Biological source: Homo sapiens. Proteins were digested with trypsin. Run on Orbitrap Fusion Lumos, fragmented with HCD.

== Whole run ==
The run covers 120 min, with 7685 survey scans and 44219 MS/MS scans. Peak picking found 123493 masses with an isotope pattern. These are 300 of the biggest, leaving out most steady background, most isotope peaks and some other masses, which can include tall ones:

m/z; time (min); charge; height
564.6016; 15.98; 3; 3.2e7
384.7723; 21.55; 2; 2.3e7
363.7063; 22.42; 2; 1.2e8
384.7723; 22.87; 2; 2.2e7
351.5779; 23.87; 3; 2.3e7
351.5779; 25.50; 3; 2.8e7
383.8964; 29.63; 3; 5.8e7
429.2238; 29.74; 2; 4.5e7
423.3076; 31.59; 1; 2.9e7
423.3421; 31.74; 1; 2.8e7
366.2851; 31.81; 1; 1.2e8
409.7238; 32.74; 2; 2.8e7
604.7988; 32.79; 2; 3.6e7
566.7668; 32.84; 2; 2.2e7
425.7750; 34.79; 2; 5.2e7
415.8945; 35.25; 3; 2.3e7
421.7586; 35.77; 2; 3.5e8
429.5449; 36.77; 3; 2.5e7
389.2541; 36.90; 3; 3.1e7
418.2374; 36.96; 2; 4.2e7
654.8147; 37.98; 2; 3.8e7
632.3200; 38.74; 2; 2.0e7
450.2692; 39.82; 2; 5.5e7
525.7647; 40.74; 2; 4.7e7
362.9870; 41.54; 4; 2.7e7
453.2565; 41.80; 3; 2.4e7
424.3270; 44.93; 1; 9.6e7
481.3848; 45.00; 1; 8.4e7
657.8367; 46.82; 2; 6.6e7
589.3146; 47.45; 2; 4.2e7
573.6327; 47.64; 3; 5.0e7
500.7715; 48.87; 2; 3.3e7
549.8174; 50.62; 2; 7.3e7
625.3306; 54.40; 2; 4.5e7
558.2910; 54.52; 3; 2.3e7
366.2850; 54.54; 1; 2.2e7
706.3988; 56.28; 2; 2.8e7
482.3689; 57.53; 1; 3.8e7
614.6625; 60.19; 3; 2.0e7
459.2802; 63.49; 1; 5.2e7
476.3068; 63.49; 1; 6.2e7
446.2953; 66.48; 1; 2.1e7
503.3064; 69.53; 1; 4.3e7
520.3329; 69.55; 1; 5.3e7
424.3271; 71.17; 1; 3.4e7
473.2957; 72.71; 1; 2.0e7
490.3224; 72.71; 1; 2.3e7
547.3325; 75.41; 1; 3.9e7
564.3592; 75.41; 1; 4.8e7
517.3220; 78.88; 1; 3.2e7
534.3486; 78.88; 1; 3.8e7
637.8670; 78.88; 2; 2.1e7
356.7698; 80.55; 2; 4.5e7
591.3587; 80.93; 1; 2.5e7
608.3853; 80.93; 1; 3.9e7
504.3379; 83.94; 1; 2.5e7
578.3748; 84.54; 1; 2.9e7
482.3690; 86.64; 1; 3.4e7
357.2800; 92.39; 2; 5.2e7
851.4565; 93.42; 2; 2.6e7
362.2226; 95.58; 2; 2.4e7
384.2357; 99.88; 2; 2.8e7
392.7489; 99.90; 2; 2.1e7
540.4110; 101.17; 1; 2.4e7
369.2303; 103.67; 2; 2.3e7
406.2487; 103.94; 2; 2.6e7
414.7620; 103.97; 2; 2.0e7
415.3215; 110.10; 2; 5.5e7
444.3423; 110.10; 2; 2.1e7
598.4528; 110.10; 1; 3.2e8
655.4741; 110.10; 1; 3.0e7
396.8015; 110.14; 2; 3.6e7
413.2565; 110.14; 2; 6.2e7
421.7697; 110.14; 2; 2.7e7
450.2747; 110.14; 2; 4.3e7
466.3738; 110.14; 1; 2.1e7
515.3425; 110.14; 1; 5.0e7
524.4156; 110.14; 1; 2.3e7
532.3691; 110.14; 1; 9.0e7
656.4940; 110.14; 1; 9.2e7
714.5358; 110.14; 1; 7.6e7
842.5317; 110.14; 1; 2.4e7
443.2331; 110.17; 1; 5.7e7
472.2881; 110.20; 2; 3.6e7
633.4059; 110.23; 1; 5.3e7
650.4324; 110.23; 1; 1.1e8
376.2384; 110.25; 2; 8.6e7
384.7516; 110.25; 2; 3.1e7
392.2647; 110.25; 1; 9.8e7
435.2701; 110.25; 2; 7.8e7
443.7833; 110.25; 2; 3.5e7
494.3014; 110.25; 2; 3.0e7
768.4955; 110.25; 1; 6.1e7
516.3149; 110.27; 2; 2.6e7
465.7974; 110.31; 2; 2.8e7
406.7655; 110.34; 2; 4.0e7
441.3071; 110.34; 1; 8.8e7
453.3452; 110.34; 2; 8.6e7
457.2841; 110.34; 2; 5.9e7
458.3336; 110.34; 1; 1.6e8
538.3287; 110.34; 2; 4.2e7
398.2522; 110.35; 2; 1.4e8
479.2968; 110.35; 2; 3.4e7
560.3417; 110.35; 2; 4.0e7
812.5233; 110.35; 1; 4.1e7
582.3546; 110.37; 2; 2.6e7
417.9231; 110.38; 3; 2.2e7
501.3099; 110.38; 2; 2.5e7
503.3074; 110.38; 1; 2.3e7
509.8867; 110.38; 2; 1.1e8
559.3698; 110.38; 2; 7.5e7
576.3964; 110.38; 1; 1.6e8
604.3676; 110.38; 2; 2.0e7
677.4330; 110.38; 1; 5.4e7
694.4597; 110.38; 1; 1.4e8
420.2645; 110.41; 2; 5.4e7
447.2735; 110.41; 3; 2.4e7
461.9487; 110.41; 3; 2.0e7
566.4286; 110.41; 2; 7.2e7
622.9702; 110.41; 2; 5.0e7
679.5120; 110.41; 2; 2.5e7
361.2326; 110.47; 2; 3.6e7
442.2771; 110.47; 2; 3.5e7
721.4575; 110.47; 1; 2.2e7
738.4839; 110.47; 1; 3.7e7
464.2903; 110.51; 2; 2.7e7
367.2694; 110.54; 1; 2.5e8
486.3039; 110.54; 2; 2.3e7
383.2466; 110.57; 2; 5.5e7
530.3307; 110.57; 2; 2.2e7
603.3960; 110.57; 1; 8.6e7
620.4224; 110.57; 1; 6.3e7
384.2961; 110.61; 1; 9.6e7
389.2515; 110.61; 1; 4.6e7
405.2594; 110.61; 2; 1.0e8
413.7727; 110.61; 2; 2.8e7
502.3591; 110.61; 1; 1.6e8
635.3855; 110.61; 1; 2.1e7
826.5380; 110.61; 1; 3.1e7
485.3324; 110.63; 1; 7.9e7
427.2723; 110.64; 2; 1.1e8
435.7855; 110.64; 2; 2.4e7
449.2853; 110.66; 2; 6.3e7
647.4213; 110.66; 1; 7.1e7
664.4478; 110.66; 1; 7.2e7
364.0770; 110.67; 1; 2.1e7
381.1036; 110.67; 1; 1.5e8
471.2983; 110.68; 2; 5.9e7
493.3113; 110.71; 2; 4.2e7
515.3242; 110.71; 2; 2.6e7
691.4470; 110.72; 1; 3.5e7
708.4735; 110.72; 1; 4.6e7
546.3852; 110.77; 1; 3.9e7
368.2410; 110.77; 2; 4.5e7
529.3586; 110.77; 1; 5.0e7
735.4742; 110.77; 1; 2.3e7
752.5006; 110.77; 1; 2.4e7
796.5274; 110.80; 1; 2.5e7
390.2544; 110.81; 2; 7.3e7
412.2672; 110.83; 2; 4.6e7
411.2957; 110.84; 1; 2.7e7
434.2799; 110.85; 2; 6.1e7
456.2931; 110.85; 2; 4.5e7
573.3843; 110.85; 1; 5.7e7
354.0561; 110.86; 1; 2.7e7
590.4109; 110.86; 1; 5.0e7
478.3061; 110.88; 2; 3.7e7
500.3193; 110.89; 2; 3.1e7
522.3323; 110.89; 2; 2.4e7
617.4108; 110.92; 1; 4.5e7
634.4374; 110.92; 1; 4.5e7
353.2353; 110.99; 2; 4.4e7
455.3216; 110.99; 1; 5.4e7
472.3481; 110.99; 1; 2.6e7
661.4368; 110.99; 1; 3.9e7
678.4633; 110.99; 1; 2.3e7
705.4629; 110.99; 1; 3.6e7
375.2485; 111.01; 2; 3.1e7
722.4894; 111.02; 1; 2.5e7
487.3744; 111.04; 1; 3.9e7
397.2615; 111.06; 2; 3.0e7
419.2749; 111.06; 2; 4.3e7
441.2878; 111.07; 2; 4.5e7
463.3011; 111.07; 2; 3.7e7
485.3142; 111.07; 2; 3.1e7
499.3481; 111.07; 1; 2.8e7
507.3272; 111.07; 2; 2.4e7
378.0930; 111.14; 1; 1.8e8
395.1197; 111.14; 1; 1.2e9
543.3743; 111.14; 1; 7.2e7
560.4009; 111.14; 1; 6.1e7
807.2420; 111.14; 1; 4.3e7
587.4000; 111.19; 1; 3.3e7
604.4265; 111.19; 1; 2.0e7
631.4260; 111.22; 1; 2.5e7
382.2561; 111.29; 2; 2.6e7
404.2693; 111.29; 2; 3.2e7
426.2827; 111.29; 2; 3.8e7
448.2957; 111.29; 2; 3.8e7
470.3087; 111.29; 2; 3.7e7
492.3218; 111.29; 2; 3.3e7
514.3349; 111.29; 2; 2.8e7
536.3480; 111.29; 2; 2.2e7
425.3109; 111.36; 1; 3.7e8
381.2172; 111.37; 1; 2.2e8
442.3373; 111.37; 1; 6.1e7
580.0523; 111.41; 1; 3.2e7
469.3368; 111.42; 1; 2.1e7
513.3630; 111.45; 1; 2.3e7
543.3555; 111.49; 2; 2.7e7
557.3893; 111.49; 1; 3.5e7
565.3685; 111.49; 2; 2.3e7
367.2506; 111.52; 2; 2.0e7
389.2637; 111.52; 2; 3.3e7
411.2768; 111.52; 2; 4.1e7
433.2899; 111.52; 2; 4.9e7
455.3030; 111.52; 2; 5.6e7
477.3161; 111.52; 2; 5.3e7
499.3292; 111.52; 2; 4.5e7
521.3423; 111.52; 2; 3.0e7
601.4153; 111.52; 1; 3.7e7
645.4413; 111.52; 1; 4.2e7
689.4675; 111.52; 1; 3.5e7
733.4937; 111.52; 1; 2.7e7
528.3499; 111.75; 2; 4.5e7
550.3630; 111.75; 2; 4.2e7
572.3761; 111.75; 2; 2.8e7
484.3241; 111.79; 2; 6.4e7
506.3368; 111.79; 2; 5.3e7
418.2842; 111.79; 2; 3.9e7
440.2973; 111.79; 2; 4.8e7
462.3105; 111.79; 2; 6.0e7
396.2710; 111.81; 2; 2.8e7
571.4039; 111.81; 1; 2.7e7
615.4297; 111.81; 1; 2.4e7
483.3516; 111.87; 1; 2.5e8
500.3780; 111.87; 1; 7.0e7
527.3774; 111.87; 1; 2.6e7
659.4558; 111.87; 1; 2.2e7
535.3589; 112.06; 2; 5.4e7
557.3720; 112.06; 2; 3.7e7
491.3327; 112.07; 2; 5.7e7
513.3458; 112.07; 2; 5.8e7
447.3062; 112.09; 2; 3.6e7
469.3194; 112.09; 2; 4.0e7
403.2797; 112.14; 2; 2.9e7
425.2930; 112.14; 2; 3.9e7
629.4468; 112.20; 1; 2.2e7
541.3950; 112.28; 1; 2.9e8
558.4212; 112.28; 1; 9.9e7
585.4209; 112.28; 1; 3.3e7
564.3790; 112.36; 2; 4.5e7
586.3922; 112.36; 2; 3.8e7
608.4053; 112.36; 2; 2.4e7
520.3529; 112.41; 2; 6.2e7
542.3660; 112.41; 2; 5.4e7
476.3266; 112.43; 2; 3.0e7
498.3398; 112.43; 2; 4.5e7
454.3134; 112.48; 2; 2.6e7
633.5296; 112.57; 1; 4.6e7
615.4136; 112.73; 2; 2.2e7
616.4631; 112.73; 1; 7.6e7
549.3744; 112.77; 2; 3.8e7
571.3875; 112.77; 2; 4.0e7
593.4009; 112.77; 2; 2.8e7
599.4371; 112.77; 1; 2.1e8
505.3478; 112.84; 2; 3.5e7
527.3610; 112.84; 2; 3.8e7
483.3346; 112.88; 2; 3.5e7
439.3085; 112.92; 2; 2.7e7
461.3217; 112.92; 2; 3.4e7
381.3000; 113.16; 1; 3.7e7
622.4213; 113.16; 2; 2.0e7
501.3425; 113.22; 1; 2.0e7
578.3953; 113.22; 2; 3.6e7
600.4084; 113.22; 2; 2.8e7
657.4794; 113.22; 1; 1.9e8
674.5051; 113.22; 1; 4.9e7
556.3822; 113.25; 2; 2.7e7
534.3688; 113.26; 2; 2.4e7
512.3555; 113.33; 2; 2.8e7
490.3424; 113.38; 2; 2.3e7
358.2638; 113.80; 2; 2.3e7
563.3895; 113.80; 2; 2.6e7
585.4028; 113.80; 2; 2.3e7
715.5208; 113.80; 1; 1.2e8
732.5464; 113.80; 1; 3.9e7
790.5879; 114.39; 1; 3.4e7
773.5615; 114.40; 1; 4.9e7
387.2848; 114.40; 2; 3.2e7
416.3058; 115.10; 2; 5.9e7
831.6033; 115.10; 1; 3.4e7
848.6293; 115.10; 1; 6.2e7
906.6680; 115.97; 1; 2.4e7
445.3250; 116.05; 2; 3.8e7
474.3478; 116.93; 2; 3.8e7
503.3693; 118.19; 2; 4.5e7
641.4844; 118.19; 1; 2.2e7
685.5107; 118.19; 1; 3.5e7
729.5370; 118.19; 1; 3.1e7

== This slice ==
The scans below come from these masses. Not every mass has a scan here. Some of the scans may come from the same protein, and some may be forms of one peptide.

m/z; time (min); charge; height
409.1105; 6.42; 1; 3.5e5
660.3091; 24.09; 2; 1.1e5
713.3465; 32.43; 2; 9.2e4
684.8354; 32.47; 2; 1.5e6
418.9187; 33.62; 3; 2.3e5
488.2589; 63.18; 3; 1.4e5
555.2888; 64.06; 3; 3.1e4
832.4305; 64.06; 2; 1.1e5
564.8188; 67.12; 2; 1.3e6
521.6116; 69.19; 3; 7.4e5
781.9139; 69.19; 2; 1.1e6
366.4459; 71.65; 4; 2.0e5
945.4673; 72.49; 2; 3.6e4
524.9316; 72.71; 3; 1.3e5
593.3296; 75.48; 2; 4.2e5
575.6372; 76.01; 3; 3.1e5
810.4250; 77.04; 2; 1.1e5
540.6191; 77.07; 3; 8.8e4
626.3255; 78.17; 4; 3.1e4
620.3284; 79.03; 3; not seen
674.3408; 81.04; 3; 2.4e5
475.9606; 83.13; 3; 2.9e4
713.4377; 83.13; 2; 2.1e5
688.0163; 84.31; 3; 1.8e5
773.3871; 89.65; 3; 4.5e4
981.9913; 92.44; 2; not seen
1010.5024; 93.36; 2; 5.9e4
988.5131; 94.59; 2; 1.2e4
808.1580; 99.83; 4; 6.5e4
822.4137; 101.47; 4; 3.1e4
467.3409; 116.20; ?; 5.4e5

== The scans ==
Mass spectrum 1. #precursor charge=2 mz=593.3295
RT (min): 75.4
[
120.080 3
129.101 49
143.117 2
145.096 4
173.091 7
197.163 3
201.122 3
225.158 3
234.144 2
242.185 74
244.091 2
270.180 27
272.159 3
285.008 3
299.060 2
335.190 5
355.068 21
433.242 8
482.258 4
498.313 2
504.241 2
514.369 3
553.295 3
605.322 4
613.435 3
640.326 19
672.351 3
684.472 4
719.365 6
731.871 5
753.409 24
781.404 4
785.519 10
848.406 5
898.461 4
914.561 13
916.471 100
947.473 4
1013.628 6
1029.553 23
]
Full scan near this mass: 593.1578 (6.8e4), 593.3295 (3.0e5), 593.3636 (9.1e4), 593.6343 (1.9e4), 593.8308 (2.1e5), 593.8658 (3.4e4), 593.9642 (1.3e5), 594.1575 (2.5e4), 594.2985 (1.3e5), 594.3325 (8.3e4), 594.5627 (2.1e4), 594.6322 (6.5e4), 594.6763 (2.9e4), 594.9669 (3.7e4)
Ion assignments:
916.471,y(8)+
242.185,a(2)+
129.101,a(1)+
270.180,b(2)+
753.409,y(7)+
1029.553,y(9)+
640.326,y(6)+
433.242,b(3)+
335.190,y(3)+
482.258,y(4)+
898.461,y(8)-H2O+
201.122,LS internal
120.080,immonium F
553.295,y(5)+
272.159,LSA internal
234.144,y(2)+
First choice: (cam)-VLYLSAFTSK
Estimated confidence: 85%
Runners-up: something else 15%
From: Thy-1 membrane glycoprotein (THY1, P04216)

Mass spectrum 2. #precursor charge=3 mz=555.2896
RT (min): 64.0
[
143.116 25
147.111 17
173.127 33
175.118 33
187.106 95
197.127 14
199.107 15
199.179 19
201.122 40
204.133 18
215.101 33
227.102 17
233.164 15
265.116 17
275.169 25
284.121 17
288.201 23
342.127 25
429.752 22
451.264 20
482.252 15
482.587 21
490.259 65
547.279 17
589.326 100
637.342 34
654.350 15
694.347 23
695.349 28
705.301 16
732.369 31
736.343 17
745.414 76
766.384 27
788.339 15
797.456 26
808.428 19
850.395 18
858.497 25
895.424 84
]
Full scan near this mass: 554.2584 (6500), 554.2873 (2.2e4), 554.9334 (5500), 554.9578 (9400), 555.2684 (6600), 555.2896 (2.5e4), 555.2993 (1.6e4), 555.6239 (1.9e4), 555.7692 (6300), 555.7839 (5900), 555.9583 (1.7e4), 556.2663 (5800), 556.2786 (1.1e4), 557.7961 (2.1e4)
Ion assignments:
589.326,y(6)+
187.106,y(2)-NH3+
745.414,y(7)+
490.259,y(5)+
201.122,b(2)+
173.127,a(2)+
732.369,y(13)++
695.349,b(12)++
275.169,y(3)+
342.127,PED internal
858.497,y(8)+
429.752,y(8)++
204.133,y(2)+
147.111,y(1)+
265.116,YT internal
227.102,PE internal
705.301,b(6)+
788.339,b(7)-H2O+
199.107,PE-CO internal
First choice: LSPEDYTLK(fo)VSQAGK
Estimated confidence: 90%
From: Cathepsin D (CTSD, P07339)

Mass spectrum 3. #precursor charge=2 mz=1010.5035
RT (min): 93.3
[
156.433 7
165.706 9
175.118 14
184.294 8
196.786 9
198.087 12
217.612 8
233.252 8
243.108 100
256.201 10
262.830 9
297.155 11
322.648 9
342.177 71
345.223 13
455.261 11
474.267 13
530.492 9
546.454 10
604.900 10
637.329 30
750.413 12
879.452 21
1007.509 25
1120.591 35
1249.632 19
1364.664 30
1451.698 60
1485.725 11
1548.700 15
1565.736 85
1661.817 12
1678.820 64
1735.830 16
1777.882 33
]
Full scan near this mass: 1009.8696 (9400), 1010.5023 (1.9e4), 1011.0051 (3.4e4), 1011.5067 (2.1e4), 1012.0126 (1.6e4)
Ion assignments:
243.108,b(2)+
1565.736,y(13)+
342.177,b(3)+
1678.820,y(14)+
1451.698,y(12)+
1120.591,y(9)+
1777.882,y(15)+
637.329,y(5)+
1364.664,y(11)+
1007.509,y(8)+
879.452,y(7)+
1249.632,y(10)+
1548.700,y(13)-NH3+
175.118,y(1)+
345.223,y(3)+
474.267,y(4)+
750.413,y(6)+
1661.817,y(14)-NH3+
455.261,b(4)+
First choice: (cam)-GQVLNSDELQELYEGLR
Estimated confidence: 70%
Runners-up: something else 30%
From: Pyridoxal kinase (PDXK, O00764), if the peptide is right

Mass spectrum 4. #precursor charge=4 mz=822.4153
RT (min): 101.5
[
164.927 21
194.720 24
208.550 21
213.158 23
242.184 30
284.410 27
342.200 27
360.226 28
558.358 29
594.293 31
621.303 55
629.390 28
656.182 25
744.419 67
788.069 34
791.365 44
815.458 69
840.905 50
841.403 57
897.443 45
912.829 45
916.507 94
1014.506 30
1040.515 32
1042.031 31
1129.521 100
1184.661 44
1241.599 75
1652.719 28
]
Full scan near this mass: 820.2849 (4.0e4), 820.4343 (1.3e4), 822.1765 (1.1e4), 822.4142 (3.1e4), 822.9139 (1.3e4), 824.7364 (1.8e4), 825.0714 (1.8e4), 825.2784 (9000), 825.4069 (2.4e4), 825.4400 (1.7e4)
Ion assignments: none
First choice: none found

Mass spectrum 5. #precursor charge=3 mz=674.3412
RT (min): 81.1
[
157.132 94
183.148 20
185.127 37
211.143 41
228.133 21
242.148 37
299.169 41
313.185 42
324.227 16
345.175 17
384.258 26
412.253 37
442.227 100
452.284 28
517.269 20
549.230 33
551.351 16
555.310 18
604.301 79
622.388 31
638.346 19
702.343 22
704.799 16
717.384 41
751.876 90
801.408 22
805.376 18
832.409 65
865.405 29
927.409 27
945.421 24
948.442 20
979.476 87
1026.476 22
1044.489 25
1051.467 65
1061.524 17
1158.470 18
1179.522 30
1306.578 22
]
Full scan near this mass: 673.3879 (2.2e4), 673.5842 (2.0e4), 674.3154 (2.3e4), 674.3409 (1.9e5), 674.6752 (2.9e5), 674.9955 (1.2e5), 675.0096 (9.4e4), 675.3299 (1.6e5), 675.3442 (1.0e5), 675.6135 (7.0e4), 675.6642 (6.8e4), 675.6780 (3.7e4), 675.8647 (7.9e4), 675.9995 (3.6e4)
Ion assignments:
157.132,a(2)+
313.185,b(4)+
299.169,IQG internal
242.148,b(3)+
412.253,b(5)+
185.127,b(2)+
549.230,y(4)+
622.388,b(7)+
452.284,PLIQ internal
384.258,a(5)+
228.133,GAV internal
638.346,PLIQGE internal
805.376,y(13)++
1158.470,y(9)+
324.227,PLI internal
First choice: AIGAVPLIQGEYM(ox)IP(ox)C(cam)EK
Estimated confidence: 40%
Runners-up: something else 60%
From: Cathepsin D (CTSD, P07339), if the peptide is right

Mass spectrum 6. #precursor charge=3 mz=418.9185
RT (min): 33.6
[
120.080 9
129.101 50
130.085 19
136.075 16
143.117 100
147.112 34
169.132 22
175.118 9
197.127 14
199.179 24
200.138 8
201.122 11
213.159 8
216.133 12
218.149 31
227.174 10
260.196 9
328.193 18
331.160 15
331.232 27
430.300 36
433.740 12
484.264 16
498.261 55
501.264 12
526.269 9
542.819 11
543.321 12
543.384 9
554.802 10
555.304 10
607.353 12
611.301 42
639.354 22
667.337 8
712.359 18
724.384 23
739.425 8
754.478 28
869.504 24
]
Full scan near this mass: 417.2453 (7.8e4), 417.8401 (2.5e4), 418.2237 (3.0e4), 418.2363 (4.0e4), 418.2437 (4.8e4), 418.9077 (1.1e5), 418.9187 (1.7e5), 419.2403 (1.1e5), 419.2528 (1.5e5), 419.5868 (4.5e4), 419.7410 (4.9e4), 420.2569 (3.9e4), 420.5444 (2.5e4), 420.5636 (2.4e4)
Ion assignments:
143.117,a(1)+
129.101,y(1)-H2O+
430.300,y(4)+
147.112,y(1)+
218.149,y(2)+
754.478,y(7)+
331.232,y(3)+
869.504,y(8)+
130.085,y(1)-NH3+
712.359,b(6)+
331.160,SKD internal
501.264,b(4)+
543.321,y(10)++ M+1
216.133,SK internal
542.819,y(10)++
201.122,y(2)-NH3+
543.384,y(5)+
213.159,IV internal
200.138,y(2)-H2O+
First choice: (cam)-LSKDPNIVIAK
Estimated confidence: 90%
From: Protein disulfide-isomerase A3 (PDIA3, P30101)

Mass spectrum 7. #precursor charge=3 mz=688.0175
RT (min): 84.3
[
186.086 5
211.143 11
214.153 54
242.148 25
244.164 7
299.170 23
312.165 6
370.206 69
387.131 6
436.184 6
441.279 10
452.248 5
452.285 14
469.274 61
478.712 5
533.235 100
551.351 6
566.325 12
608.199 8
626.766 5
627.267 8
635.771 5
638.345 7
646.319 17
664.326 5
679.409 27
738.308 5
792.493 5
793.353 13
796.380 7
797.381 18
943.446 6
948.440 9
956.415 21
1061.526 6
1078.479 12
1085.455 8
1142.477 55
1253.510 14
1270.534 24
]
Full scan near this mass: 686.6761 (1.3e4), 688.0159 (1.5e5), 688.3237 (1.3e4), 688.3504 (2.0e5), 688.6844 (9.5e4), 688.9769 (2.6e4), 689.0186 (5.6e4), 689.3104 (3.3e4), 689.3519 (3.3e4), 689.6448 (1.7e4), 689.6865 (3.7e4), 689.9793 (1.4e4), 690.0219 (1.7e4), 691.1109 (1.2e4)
Ion assignments:
533.235,y(4)+
370.206,b(4)+
469.274,b(5)+
1142.477,y(9)+
214.153,a(2)+
679.409,b(7)+
242.148,b(2)+
1270.534,y(10)+
299.170,b(3)+
956.415,y(7)+
797.381,y(13)++
646.319,y(5)+
452.285,PLIQ internal
1253.510,y(10)-NH3+
793.353,y(6)+
566.325,b(6)+
1078.479,y(9)-CH4SO+
211.143,PL internal
441.279,a(5)+
627.267,y(10)-H2O++ M+1
1085.455,y(8)+
638.345,PLIQGE internal
387.131,PC(cam)E internal
436.184,y(3)+
626.766,y(10)-H2O++
792.493,b(8)+
186.086,QG internal
635.771,y(10)++
478.712,y(7)++
First choice: (cam)-AIGAVPLIQGEYM(ox)IPC(cam)EK
Estimated confidence: 70%
Runners-up: something else 30%
From: Cathepsin D (CTSD, P07339), if the peptide is right

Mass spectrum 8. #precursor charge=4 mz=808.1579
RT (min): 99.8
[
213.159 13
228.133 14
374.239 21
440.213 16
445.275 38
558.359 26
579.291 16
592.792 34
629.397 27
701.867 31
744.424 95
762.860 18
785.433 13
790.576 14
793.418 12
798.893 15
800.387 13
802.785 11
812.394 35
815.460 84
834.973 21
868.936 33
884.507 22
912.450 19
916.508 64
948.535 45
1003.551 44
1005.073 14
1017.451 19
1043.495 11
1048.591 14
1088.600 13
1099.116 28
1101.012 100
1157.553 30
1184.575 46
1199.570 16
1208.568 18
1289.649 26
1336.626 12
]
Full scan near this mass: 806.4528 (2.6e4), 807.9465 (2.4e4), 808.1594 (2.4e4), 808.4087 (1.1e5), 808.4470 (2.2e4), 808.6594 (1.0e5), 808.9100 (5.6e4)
Ion assignments:
1101.012,b(20)++
744.424,y(7)+
815.460,y(8)+
916.508,y(9)+
1184.575,b(11)+
445.275,y(4)+
812.394,b(15)++
592.792,b(11)++
868.936,b(16)++
1157.553,b(21)++
629.397,y(6)+
558.359,y(5)+
374.239,y(3)+
912.450,b(17)++
762.860,b(14)++
440.213,VPEN internal
1199.570,b(22)-NH3++
228.133,NL internal
213.159,VL internal
1336.626,b(25)++
1043.495,b(19)++
First choice: KKEPVGDDESVPENVLSFDDLTADALANLK
Estimated confidence: 90%
From: Serine--tRNA ligase, cytoplasmic (SARS1, P49591)

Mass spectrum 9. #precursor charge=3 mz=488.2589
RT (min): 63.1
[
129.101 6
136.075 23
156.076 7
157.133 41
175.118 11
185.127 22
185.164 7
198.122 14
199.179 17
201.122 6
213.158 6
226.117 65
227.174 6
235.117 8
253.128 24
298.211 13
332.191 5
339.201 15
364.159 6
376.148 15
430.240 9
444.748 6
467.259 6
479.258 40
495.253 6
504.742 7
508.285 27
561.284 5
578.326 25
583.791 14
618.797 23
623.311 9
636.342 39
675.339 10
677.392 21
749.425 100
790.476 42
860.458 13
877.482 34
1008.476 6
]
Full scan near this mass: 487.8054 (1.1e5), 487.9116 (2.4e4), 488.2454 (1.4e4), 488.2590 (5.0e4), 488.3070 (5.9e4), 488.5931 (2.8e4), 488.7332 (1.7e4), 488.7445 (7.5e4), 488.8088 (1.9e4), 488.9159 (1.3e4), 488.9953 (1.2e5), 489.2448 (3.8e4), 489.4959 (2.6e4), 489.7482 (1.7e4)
Ion assignments:
618.797,y(9)++
199.179,a(2)+
675.339,y(10)++
504.742,y(7)++
227.174,b(2)+
129.101,y(1)-H2O+
1008.476,y(7)+
561.284,y(8)++
First choice: LLDIAC(cam)WIH(cam)HK
Estimated confidence: 20%
Runners-up: LLDIAC(cam)WIHH(cam)K 20%; something else 60%
Too few site-determining ions to place the modification firmly.
From: Cathepsin D (CTSD, P07339), if the peptide is right

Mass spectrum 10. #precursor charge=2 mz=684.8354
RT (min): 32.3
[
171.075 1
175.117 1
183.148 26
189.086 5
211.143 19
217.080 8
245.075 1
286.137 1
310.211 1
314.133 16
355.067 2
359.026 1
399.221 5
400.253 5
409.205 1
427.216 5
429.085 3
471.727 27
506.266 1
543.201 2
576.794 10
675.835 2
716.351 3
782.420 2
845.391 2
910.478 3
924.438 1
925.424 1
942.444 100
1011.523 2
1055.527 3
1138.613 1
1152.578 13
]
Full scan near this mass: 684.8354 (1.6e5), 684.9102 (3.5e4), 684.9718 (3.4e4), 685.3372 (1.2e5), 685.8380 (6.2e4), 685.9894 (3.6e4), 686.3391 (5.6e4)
Ion assignments:
942.444,y(9)+
471.727,y(9)++
183.148,PI-CO internal
211.143,PI internal
314.133,b(3)+
1152.578,y(11)+
576.794,y(11)++
217.080,b(2)+
399.221,a(4)+
189.086,a(2)+
427.216,b(4)+
400.253,y(4)+
716.351,y(7)+
1055.527,y(10)+
543.201,PESND internal
845.391,y(8)+
409.205,b(4)-H2O+
924.438,y(9)-H2O+
925.424,y(9)-NH3+
286.137,a(3)+
First choice: SEPIPESNDGPVK
Estimated confidence: 99%
From: Protein disulfide-isomerase A3 (PDIA3, P30101)

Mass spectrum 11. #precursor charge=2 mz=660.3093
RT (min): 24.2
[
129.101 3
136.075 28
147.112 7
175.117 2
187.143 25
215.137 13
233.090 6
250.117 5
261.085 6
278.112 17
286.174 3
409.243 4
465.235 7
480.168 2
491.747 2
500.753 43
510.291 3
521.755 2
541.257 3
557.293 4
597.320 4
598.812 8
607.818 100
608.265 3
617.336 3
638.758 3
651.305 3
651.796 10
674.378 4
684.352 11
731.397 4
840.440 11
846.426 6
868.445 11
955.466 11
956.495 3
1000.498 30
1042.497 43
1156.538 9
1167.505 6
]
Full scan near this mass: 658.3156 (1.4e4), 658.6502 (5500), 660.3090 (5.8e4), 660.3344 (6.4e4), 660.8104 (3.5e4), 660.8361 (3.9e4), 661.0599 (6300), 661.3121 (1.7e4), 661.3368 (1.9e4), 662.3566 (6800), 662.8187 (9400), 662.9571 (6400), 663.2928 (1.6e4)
Ion assignments:
1042.497,y(9)+
136.075,immonium Y
278.112,b(2)+
840.440,y(7)+
955.466,y(8)+
684.352,y(6)+
651.796,p-NH3++
1156.538,y(10)+
147.112,y(1)+
261.085,b(2)-NH3+
250.117,a(2)+
597.320,y(5)+
409.243,y(3)+
510.291,y(4)+
129.101,y(1)-H2O+
651.305,p-H2O++
521.755,y(9)++
480.168,b(4)+
First choice: YNSDK(fo)SSTYVK
Estimated confidence: 90%
From: Cathepsin D (CTSD, P07339)

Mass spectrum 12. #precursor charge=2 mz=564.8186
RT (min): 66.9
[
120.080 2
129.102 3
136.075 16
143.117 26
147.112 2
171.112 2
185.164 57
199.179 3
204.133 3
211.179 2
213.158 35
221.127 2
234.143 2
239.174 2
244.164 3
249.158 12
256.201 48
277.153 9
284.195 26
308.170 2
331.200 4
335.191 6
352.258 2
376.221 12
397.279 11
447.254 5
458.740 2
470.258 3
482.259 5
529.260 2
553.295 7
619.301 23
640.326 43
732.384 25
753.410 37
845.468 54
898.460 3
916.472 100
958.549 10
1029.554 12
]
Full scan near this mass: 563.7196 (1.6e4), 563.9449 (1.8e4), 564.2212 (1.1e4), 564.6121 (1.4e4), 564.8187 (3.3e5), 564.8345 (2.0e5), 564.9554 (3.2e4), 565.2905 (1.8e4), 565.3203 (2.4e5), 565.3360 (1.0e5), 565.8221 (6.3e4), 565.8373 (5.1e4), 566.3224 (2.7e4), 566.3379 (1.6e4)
Against scan 1, this peptide measures about 57.02 Da lighter. Shared peaks include scan 1's y(2)+, y(3)+, y(4)+, y(5)+, y(6)+, y(7)+, y(8)+ and y(9)+. Shifted by that mass: that scan's b(2)+ to 213.158, b(3)+ to 376.221.
Ion assignments:
916.472,y(8)+
185.164,a(2)+
640.326,y(6)+
753.410,y(7)+
213.158,b(2)+
136.075,immonium Y
376.221,b(3)+
1029.554,y(9)+
277.153,y(5)++
553.295,y(5)+
335.191,y(3)+
482.259,y(4)+
898.460,y(8)-H2O+
129.102,y(1)-H2O+
234.143,y(2)+
120.080,immonium F
458.740,y(8)++
147.112,y(1)+
First choice: VLYLSAFTSK
Estimated confidence: 99%
From: Thy-1 membrane glycoprotein (THY1, P04216)

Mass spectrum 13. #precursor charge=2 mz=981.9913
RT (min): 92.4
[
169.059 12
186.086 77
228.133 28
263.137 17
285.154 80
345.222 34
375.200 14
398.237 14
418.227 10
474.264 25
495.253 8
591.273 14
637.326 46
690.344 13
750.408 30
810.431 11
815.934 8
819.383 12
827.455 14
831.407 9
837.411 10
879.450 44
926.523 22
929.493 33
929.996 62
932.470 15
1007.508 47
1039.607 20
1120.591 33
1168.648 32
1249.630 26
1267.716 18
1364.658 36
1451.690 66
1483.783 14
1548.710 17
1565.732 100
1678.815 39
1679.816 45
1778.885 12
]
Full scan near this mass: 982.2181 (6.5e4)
Ion assignments:
1565.732,y(13)+
285.154,b(3)+
186.086,b(2)+
1451.690,y(12)+
1007.508,y(8)+
637.326,y(5)+
1679.816,y(14)+ M+1
879.450,y(7)+
1678.815,y(14)+
1364.658,y(11)+
345.222,y(3)+
1120.591,y(9)+
750.408,y(6)+
228.133,QV internal
1249.630,y(10)+
474.264,y(4)+
1548.710,y(13)-NH3+
398.237,b(4)+
169.059,b(2)-NH3+
495.253,b(5)-NH3+
First choice: GQVLNSDELQELYEGLR
Estimated confidence: 99%
From: Pyridoxal kinase (PDXK, O00764)

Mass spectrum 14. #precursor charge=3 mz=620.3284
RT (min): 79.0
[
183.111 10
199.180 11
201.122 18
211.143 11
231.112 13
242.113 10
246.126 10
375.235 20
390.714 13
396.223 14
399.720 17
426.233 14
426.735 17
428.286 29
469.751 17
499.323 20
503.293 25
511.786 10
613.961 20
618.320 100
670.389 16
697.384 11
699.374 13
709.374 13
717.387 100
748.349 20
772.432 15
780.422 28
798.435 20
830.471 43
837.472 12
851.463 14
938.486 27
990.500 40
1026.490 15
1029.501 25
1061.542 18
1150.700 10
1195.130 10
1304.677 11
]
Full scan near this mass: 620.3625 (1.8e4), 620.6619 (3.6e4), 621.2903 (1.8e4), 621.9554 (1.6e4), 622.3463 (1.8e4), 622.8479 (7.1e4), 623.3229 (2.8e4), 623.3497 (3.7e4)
Ion assignments:
717.387,y(6)+
618.320,y(5)+
830.471,y(7)+
990.500,y(8)+
780.422,b(8)-H2O+
1029.501,b(10)+
503.293,y(4)+
798.435,b(8)+
375.235,y(3)+
1061.542,y(9)+
201.122,VT internal
399.720,b(8)++
396.223,b(4)+
426.233,b(9)-H2O++
851.463,b(9)-H2O+
390.714,b(8)-H2O++
699.374,y(6)-H2O+
697.384,b(7)+
183.111,VT-H2O internal
First choice: GQ(-nh3)KVTSLTAC(cam)LVDQSLR
Estimated confidence: 70%
Runners-up: something else 30%
From: Thy-1 membrane glycoprotein (THY1, P04216), if the peptide is right

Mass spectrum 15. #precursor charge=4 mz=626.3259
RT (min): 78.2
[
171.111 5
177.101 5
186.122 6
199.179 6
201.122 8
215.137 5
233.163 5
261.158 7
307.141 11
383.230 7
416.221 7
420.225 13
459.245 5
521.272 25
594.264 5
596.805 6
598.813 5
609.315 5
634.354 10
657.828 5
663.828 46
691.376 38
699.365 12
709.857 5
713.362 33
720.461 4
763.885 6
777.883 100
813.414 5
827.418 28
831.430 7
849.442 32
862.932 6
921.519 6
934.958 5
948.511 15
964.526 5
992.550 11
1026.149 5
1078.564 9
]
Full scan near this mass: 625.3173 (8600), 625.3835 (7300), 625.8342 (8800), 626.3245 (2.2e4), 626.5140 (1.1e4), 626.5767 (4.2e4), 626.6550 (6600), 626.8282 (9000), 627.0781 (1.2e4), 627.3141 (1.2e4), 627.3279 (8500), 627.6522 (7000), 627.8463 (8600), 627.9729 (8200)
Ion assignments:
777.883,b(12)++
663.828,b(10)++
691.376,y(6)+
713.362,b(11)++
849.442,y(8)+
827.418,b(13)++
521.272,y(4)+
948.511,y(9)+
420.225,b(3)+
307.141,y(2)+
634.354,y(5)+
831.430,y(8)-H2O+
416.221,y(8)-H2O++
862.932,b(14)++
186.122,b(1)+
215.137,LT internal
934.958,b(16)++
171.111,VA internal
First choice: (cam)-KAYWQVHLDQVEVASGLTLC(cam)K
Estimated confidence: 40%
Runners-up: K(cam)AYWQVHLDQVEVASGLTLC(cam)K 15%; KAYWQVH(cam)LDQVEVASGLTLC(cam)K 10%; something else 35%
Too few site-determining ions to place the modification firmly.
From: Cathepsin D (CTSD, P07339), if the peptide is right

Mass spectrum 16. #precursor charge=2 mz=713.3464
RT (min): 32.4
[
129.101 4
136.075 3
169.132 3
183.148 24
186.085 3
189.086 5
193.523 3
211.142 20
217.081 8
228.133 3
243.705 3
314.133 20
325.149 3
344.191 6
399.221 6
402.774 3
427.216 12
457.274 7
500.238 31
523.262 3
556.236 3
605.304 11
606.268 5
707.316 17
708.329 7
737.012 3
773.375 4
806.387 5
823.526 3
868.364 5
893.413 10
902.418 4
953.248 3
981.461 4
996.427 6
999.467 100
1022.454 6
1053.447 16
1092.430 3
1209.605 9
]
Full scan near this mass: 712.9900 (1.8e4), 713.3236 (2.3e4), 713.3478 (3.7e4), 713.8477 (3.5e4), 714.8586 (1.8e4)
Ion assignments: none
First choice: unidentified

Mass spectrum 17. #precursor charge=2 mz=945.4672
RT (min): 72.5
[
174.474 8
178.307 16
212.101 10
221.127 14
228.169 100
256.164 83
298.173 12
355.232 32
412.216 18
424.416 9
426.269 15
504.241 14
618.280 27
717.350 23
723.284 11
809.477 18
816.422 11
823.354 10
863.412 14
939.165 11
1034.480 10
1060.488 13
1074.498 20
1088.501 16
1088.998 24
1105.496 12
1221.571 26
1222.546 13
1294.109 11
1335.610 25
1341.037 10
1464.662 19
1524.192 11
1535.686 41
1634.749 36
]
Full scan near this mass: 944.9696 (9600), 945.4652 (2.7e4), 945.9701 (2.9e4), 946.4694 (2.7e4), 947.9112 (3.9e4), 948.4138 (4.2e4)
Ion assignments:
228.169,a(2)+
256.164,b(2)+
1535.686,y(13)+
1634.749,y(14)+
355.232,b(3)+
618.280,y(5)+
1221.571,y(10)+
1335.610,y(11)+
717.350,y(6)+
1074.498,y(9)+
1464.662,y(12)+
426.269,b(4)+
504.241,y(4)+
1060.488,b(9)+
816.422,b(7)+
First choice: (cam)-VVVAENFDEIVNNENK
Estimated confidence: 65%
Runners-up: something else 35%
From: Protein disulfide-isomerase A3 (PDIA3, P30101), if the peptide is right

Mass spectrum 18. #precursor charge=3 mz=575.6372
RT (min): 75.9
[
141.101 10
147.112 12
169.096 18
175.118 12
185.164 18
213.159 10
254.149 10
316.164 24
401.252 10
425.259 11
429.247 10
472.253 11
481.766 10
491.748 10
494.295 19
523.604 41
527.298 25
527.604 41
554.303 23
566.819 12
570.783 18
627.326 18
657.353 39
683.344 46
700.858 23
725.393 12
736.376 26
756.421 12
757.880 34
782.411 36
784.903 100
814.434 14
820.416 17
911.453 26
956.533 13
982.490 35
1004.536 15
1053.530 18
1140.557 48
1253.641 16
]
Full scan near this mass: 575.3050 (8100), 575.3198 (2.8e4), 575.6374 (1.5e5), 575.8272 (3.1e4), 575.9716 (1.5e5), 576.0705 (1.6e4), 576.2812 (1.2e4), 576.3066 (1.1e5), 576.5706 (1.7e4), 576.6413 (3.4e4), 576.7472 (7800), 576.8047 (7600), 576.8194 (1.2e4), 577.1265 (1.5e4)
Ion assignments:
784.903,y(14)++
1140.557,y(10)+
683.344,y(5)+
523.604,y(14)+++
782.411,y(6)+
982.490,y(8)+
736.376,y(13)++
911.453,y(7)+
316.164,PAF internal
554.303,y(4)+
700.858,y(12)++
570.783,y(10)++
1053.530,y(9)+
169.096,PA internal
627.326,y(11)++
1253.641,y(11)+
814.434,b(8)+
175.118,y(1)+
725.393,b(7)-H2O+
472.253,b(4)+
425.259,y(3)+
141.101,PA-CO internal
254.149,b(2)+
429.247,PAFL internal
491.748,y(8)++
First choice: (cam)-VPAFLSAAEVEEHLR
Estimated confidence: 80%
Runners-up: something else 20%
From: Ketimine reductase mu-crystallin (CRYM, Q14894), if the peptide is right

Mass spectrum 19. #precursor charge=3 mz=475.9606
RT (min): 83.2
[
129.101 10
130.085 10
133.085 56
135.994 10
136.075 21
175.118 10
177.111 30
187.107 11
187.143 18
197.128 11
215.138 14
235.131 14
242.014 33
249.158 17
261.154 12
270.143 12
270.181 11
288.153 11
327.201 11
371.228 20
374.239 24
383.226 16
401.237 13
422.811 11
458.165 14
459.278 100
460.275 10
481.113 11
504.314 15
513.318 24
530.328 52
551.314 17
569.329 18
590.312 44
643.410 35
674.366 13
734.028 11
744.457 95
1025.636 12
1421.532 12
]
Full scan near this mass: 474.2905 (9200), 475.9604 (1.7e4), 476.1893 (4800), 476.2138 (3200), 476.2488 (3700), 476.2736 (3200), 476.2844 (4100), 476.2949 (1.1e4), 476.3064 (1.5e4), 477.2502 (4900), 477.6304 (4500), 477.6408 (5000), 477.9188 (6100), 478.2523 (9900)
Ion assignments:
744.457,y(7)+
530.328,y(5)+
643.410,y(6)+
513.318,y(10)++
374.239,y(4)+
371.228,TLK(fo) internal
187.143,TL-CO internal
569.329,b(6)+
551.314,b(6)-H2O+
383.226,b(4)-H2O+
504.314,y(10)-H2O++
215.138,TL internal
401.237,b(4)+
270.143,b(3)-H2O+
1025.636,y(10)+
261.154,y(3)+
288.153,b(3)+
270.181,LK(fo) internal
327.201,K(fo)LG internal
197.128,TL-H2O internal
187.107,b(2)+
129.101,y(1)-H2O+
130.085,y(1)-NH3+
First choice: VSTLPAITLK(fo)LGGK
Estimated confidence: 90%
From: Cathepsin D (CTSD, P07339)

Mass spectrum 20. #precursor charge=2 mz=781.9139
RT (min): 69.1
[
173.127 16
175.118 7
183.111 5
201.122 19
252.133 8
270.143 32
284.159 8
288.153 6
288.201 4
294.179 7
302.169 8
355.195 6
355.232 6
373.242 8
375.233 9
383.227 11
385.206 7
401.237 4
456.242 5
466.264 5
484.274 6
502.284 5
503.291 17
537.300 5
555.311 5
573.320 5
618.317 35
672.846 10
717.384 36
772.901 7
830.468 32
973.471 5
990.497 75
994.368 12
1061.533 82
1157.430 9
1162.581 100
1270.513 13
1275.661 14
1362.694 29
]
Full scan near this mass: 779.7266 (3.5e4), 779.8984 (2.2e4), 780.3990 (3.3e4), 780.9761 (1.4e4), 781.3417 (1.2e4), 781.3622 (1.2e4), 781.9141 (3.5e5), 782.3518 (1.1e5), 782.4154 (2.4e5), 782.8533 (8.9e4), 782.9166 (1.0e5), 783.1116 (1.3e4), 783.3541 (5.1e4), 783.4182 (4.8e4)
Ion assignments:
1162.581,y(10)+
1061.533,y(9)+
990.497,y(8)+
717.384,y(6)+
618.317,y(5)+
830.468,y(7)+
270.143,b(3)-H2O+
1362.694,y(12)+
201.122,b(2)+
503.291,y(4)+
173.127,a(2)+
1275.661,y(11)+
383.227,b(4)-H2O+
672.846,y(12)-H2O++
375.233,y(3)+
284.159,TSL-H2O internal
302.169,TSL internal
373.242,a(4)+
175.118,y(1)+
772.901,p-H2O++
288.153,b(3)+
484.274,b(5)-H2O+
573.320,b(6)+
555.311,b(6)-H2O+
456.242,LVDQ internal
973.471,y(8)-NH3+
502.284,b(5)+
183.111,b(2)-H2O+
288.201,y(2)+
401.237,b(4)+
First choice: VTSLTAC(cam)LVDQSLR
Estimated confidence: 99%
From: Thy-1 membrane glycoprotein (THY1, P04216)

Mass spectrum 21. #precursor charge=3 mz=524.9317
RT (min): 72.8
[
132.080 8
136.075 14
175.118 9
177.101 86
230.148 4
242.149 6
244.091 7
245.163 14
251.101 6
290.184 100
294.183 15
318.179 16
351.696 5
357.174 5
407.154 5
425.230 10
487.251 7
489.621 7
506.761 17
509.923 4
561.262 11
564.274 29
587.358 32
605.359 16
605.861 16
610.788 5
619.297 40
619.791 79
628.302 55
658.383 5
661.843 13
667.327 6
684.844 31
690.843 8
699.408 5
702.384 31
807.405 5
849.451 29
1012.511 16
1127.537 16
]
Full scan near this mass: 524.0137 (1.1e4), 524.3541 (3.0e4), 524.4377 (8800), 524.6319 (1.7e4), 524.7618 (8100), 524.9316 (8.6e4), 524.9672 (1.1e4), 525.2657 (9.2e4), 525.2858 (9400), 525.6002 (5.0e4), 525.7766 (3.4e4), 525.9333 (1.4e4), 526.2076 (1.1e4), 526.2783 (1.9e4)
Ion assignments:
290.184,a(2)+
177.101,a(1)+
619.791,y(10)-NH3++
628.302,y(10)++
619.297,y(10)-H2O++
587.358,y(5)+
684.844,y(11)++
702.384,y(6)+
564.274,y(9)++
849.451,y(7)+
506.761,y(8)++
318.179,b(2)+
1127.537,y(9)+
1012.511,y(8)+
294.183,y(5)++
136.075,immonium Y
561.262,b(4)+
425.230,y(7)++
175.118,y(1)+
244.091,QD internal
242.149,LQ internal
357.174,LQD internal
407.154,QDY internal
351.696,y(6)++
First choice: (cam)-FLQDYFDGNLKR
Estimated confidence: 75%
Runners-up: something else 25%
From: Protein disulfide-isomerase A3 (PDIA3, P30101), if the peptide is right

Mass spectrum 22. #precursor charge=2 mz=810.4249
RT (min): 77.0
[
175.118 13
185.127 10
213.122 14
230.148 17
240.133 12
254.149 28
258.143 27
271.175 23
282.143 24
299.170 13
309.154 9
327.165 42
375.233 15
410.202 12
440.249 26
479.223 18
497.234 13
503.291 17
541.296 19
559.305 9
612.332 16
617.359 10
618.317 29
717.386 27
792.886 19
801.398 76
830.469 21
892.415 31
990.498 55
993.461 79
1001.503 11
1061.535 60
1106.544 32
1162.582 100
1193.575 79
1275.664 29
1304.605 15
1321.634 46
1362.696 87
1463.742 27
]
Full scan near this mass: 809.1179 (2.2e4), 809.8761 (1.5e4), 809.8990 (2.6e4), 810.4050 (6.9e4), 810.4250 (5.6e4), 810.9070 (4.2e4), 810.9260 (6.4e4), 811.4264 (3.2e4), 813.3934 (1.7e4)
Relative to scan 20, the neutral mass is about 57.02 Da heavier. Recurring here: scan 20's y(5)+, y(6)+, y(7)+, y(8)+, y(9)+, y(10)+, y(11)+ and y(12)+. Shifted by that mass: scan 20's b(2)+ to 258.143, b(5)+ to 559.305.
Ion assignments:
1162.582,y(10)+
1362.696,y(12)+
1061.535,y(9)+
990.498,y(8)+
327.165,b(3)-H2O+
1275.664,y(11)+
618.317,y(5)+
1463.742,y(13)+
258.143,b(2)+
717.386,y(6)+
440.249,b(4)-H2O+
271.175,y(2)-NH3+
830.469,y(7)+
541.296,b(5)-H2O+
230.148,a(2)+
503.291,y(4)+
612.332,b(6)-H2O+
375.233,y(3)+
175.118,y(1)+
240.133,b(2)-H2O+
559.305,b(5)+
First choice: (cam)-VTSLTAC(cam)LVDQSLR
Estimated confidence: 85%
Runners-up: something else 15%
From: Thy-1 membrane glycoprotein (THY1, P04216)

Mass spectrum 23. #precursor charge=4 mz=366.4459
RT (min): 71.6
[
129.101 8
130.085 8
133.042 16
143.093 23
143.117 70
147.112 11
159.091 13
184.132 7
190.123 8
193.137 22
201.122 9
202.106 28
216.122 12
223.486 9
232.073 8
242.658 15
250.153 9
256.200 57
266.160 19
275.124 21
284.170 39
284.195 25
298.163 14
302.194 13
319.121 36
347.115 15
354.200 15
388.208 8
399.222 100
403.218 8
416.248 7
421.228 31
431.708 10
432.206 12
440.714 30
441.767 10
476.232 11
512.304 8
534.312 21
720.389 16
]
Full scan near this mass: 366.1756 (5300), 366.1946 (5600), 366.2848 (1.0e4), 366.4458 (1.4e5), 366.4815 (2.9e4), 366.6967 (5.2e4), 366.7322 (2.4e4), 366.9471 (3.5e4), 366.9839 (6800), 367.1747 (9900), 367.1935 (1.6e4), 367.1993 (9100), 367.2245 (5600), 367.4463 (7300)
Ion assignments:
399.222,b(3)+
143.117,a(1)+
256.200,a(2)+
284.170,y(2)+
319.121,C(cam)W-CO internal
421.228,y(3)+
440.714,y(6)++
284.195,b(2)+
534.312,y(4)+
275.124,HH internal
266.160,y(2)-H2O+
133.042,immonium C(cam)
720.389,y(5)+
347.115,C(cam)W internal
159.091,immonium W
476.232,y(7)++
147.112,y(1)+
512.304,b(4)+
232.073,AC(cam) internal
403.218,y(3)-H2O+
130.085,y(1)-NH3+
388.208,IHH internal
129.101,y(1)-H2O+
First choice: (cam)-LLDIAC(cam)WIHHK
Estimated confidence: 70%
Runners-up: something else 30%
From: Cathepsin D (CTSD, P07339), if the peptide is right

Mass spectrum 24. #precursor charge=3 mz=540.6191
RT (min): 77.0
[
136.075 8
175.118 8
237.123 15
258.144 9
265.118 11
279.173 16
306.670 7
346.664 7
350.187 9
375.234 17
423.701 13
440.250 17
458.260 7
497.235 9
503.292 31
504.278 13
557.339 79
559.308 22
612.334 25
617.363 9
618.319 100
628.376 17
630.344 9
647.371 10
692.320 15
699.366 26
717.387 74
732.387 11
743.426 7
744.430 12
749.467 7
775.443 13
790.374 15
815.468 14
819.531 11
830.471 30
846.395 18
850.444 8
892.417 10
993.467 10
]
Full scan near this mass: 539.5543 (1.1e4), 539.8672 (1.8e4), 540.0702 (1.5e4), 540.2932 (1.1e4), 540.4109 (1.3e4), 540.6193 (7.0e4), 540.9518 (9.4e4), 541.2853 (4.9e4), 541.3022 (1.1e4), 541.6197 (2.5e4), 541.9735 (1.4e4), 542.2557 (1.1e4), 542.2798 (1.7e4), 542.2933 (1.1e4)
Same neutral mass as scan 22, in a different charge state and at about the same time. Shared peaks include scan 22's b(2)+, b(5)+, y(1)+, y(3)+, y(4)+, y(5)+, y(6)+ and y(7)+.
Ion assignments:
618.319,y(5)+
717.387,y(6)+
503.292,y(4)+
830.471,y(7)+
612.334,b(6)-H2O+
559.308,b(5)+
440.250,b(4)-H2O+
375.234,y(3)+
790.374,b(7)+
258.144,b(2)+
630.344,b(6)+
175.118,y(1)+
458.260,b(4)+
First choice: (cam)-VTSLTAC(cam)LVDQSLR
Estimated confidence: 75%
Runners-up: something else 25%
From: Thy-1 membrane glycoprotein (THY1, P04216), if the peptide is right

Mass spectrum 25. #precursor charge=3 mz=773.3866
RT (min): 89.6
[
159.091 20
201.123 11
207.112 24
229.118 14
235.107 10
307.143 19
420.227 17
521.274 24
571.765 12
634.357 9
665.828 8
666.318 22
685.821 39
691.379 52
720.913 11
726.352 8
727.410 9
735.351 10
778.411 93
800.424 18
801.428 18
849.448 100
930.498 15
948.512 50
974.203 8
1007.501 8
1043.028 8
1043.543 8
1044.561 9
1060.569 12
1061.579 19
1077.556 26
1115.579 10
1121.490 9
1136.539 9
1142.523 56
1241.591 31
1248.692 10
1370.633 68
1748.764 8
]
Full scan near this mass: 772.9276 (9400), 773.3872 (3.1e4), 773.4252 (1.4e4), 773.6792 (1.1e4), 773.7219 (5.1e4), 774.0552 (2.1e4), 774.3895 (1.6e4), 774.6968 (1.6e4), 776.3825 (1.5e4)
Ion assignments:
849.448,y(8)+
778.411,y(7)+
1370.633,b(11)+
1142.523,b(9)+
691.379,y(6)+
948.512,y(9)+
685.821,b(11)++
1241.591,b(10)+
1077.556,y(10)+
521.274,y(4)+
207.112,a(2)+
159.091,immonium W
307.143,y(2)+
420.227,y(3)+
930.498,y(9)-H2O+
229.118,LD internal
571.765,b(9)++
201.123,LD-CO internal
235.107,b(2)+
735.351,b(12)++
634.357,y(5)+
726.352,b(12)-H2O++
First choice: AYWQVHLDQ(deam)VEVASGLTLC(cam)K
Estimated confidence: 45%
Runners-up: AYWQ(deam)VHLDQVEVASGLTLC(cam)K 45%
Too few site-determining ions to place the modification firmly.
From: Cathepsin D (CTSD, P07339)

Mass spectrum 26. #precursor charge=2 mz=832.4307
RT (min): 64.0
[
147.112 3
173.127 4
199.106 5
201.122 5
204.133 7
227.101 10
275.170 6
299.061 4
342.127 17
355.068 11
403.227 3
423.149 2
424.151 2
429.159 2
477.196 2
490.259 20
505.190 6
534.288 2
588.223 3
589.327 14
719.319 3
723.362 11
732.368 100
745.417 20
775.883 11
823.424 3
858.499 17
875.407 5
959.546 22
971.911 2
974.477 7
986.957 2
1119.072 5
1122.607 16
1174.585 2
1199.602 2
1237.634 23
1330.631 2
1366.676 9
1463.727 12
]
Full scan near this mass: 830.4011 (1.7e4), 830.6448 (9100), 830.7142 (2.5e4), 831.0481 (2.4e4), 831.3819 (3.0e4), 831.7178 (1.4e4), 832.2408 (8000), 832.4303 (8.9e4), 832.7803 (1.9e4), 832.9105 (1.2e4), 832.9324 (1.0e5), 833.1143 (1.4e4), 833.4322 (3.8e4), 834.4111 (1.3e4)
The same neutral mass as scan 2, in a different charge state and at about the same time. The peaks in common include that scan's y(1)+, y(2)+, y(3)+, y(5)+, y(6)+, y(7)+, y(8)+ and y(13)++.
Ion assignments:
732.368,y(13)++
1237.634,y(11)+
959.546,y(9)+
745.417,y(7)+
490.259,y(5)+
858.499,y(8)+
342.127,PED internal
1122.607,y(10)+
589.327,y(6)+
1463.727,y(13)+
723.362,y(13)-H2O++
775.883,y(14)++
227.101,PE internal
1366.676,y(12)+
204.133,y(2)+
275.170,y(3)+
505.190,PEDY internal
199.106,PE-CO internal
201.122,b(2)+
173.127,a(2)+
403.227,y(4)+
719.319,PEDYTL internal
823.424,p-H2O++
147.112,y(1)+
429.159,SPED internal
1174.585,b(10)+
534.288,YTLK(fo) internal
First choice: LSPEDYTLK(fo)VSQAGK
Estimated confidence: 90%
From: Cathepsin D (CTSD, P07339)

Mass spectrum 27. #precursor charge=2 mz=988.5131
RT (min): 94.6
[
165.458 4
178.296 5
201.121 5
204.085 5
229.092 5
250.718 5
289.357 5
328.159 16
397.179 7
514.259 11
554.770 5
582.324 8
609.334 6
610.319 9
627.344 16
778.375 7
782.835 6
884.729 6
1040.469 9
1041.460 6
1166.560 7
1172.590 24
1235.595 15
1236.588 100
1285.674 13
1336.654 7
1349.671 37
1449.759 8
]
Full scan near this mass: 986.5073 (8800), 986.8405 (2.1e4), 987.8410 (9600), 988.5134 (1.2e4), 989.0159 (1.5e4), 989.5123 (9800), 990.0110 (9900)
Ion assignments:
1236.588,y(10)+
1349.671,y(11)+
1172.590,y(10)-CH4SO+
328.159,VNN internal
627.344,b(6)+
1285.674,y(11)-CH4SO+
610.319,b(6)-NH3+
1040.469,y(8)+
778.375,y(6)+
609.334,b(6)-H2O+
201.121,b(2)+
229.092,NN internal
First choice: ISVNNVLPVFDN(deam)LM(ox)QQK
Estimated confidence: 55%
Runners-up: ISVNNVLPVFDNLM(ox)QQ(deam)K 15%; ISVNNVLPVFDNLM(ox)Q(deam)QK 15%
Too few site-determining ions to place the modification firmly.
From: Cathepsin D (CTSD, P07339)

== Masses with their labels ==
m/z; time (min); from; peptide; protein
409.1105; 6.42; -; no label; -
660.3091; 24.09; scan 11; YNSDK(fo)SSTYVK; CTSD
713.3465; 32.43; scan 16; no label; -
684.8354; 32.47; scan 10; SEPIPESNDGPVK; PDIA3
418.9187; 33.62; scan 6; (cam)-LSKDPNIVIAK; PDIA3
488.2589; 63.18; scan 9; LLDIAC(cam)WIH(cam)HK (only a guess); CTSD, if the peptide is right
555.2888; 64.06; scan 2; LSPEDYTLK(fo)VSQAGK; CTSD
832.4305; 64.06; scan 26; LSPEDYTLK(fo)VSQAGK; CTSD
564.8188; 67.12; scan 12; VLYLSAFTSK; THY1
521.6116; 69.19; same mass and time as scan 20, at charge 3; VTSLTAC(cam)LVDQSLR; THY1
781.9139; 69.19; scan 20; VTSLTAC(cam)LVDQSLR; THY1
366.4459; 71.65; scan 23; (cam)-LLDIAC(cam)WIHHK (uncertain); CTSD, if the peptide is right
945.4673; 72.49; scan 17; (cam)-VVVAENFDEIVNNENK (uncertain); PDIA3, if the peptide is right
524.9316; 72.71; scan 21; (cam)-FLQDYFDGNLKR (uncertain); PDIA3, if the peptide is right
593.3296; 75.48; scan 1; (cam)-VLYLSAFTSK; THY1
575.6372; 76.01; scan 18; (cam)-VPAFLSAAEVEEHLR (uncertain); CRYM, if the peptide is right
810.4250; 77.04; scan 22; (cam)-VTSLTAC(cam)LVDQSLR; THY1
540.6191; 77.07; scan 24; (cam)-VTSLTAC(cam)LVDQSLR (uncertain); THY1, if the peptide is right
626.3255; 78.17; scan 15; (cam)-KAYWQVHLDQVEVASGLTLC(cam)K (only a guess); CTSD, if the peptide is right
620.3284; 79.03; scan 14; GQ(-nh3)KVTSLTAC(cam)LVDQSLR (uncertain); THY1, if the peptide is right
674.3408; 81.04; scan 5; AIGAVPLIQGEYM(ox)IP(ox)C(cam)EK (only a guess); CTSD, if the peptide is right
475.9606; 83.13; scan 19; VSTLPAITLK(fo)LGGK; CTSD
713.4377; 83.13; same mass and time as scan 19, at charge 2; VSTLPAITLK(fo)LGGK; CTSD
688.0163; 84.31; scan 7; (cam)-AIGAVPLIQGEYM(ox)IPC(cam)EK (uncertain); CTSD, if the peptide is right
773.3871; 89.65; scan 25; AYWQVHLDQ(deam)VEVASGLTLC(cam)K (site uncertain); CTSD
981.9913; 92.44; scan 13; GQVLNSDELQELYEGLR; PDXK
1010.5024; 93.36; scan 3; (cam)-GQVLNSDELQELYEGLR (uncertain); PDXK, if the peptide is right
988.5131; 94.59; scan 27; ISVNNVLPVFDN(deam)LM(ox)QQK (site uncertain); CTSD
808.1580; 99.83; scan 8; KKEPVGDDESVPENVLSFDDLTADALANLK; SARS1
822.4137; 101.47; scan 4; no label; -
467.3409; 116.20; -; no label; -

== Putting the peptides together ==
- Scans 1, 12, 20 and 22: 2 peptides of Thy-1 membrane glycoprotein (THY1, P04216). These scans cover residues 22-35 and 88-97 of its 161 residues. Scans 14 and 24 may belong here too.
- Scans 2, 11, 19, 25, 26 and 27: 5 peptides of Cathepsin D (CTSD, P07339). These scans cover residues 123-133, 206-222, 268-287, 332-345 and 349-363 of its 412 residues. Scans 5, 7, 9, 15 and 23 may belong here too.
- Scans 6 and 10: 2 peptides of Protein disulfide-isomerase A3 (PDIA3, P30101). These scans cover residues 367-379 and 423-433 of its 505 residues. Scans 17 and 21 may belong here too.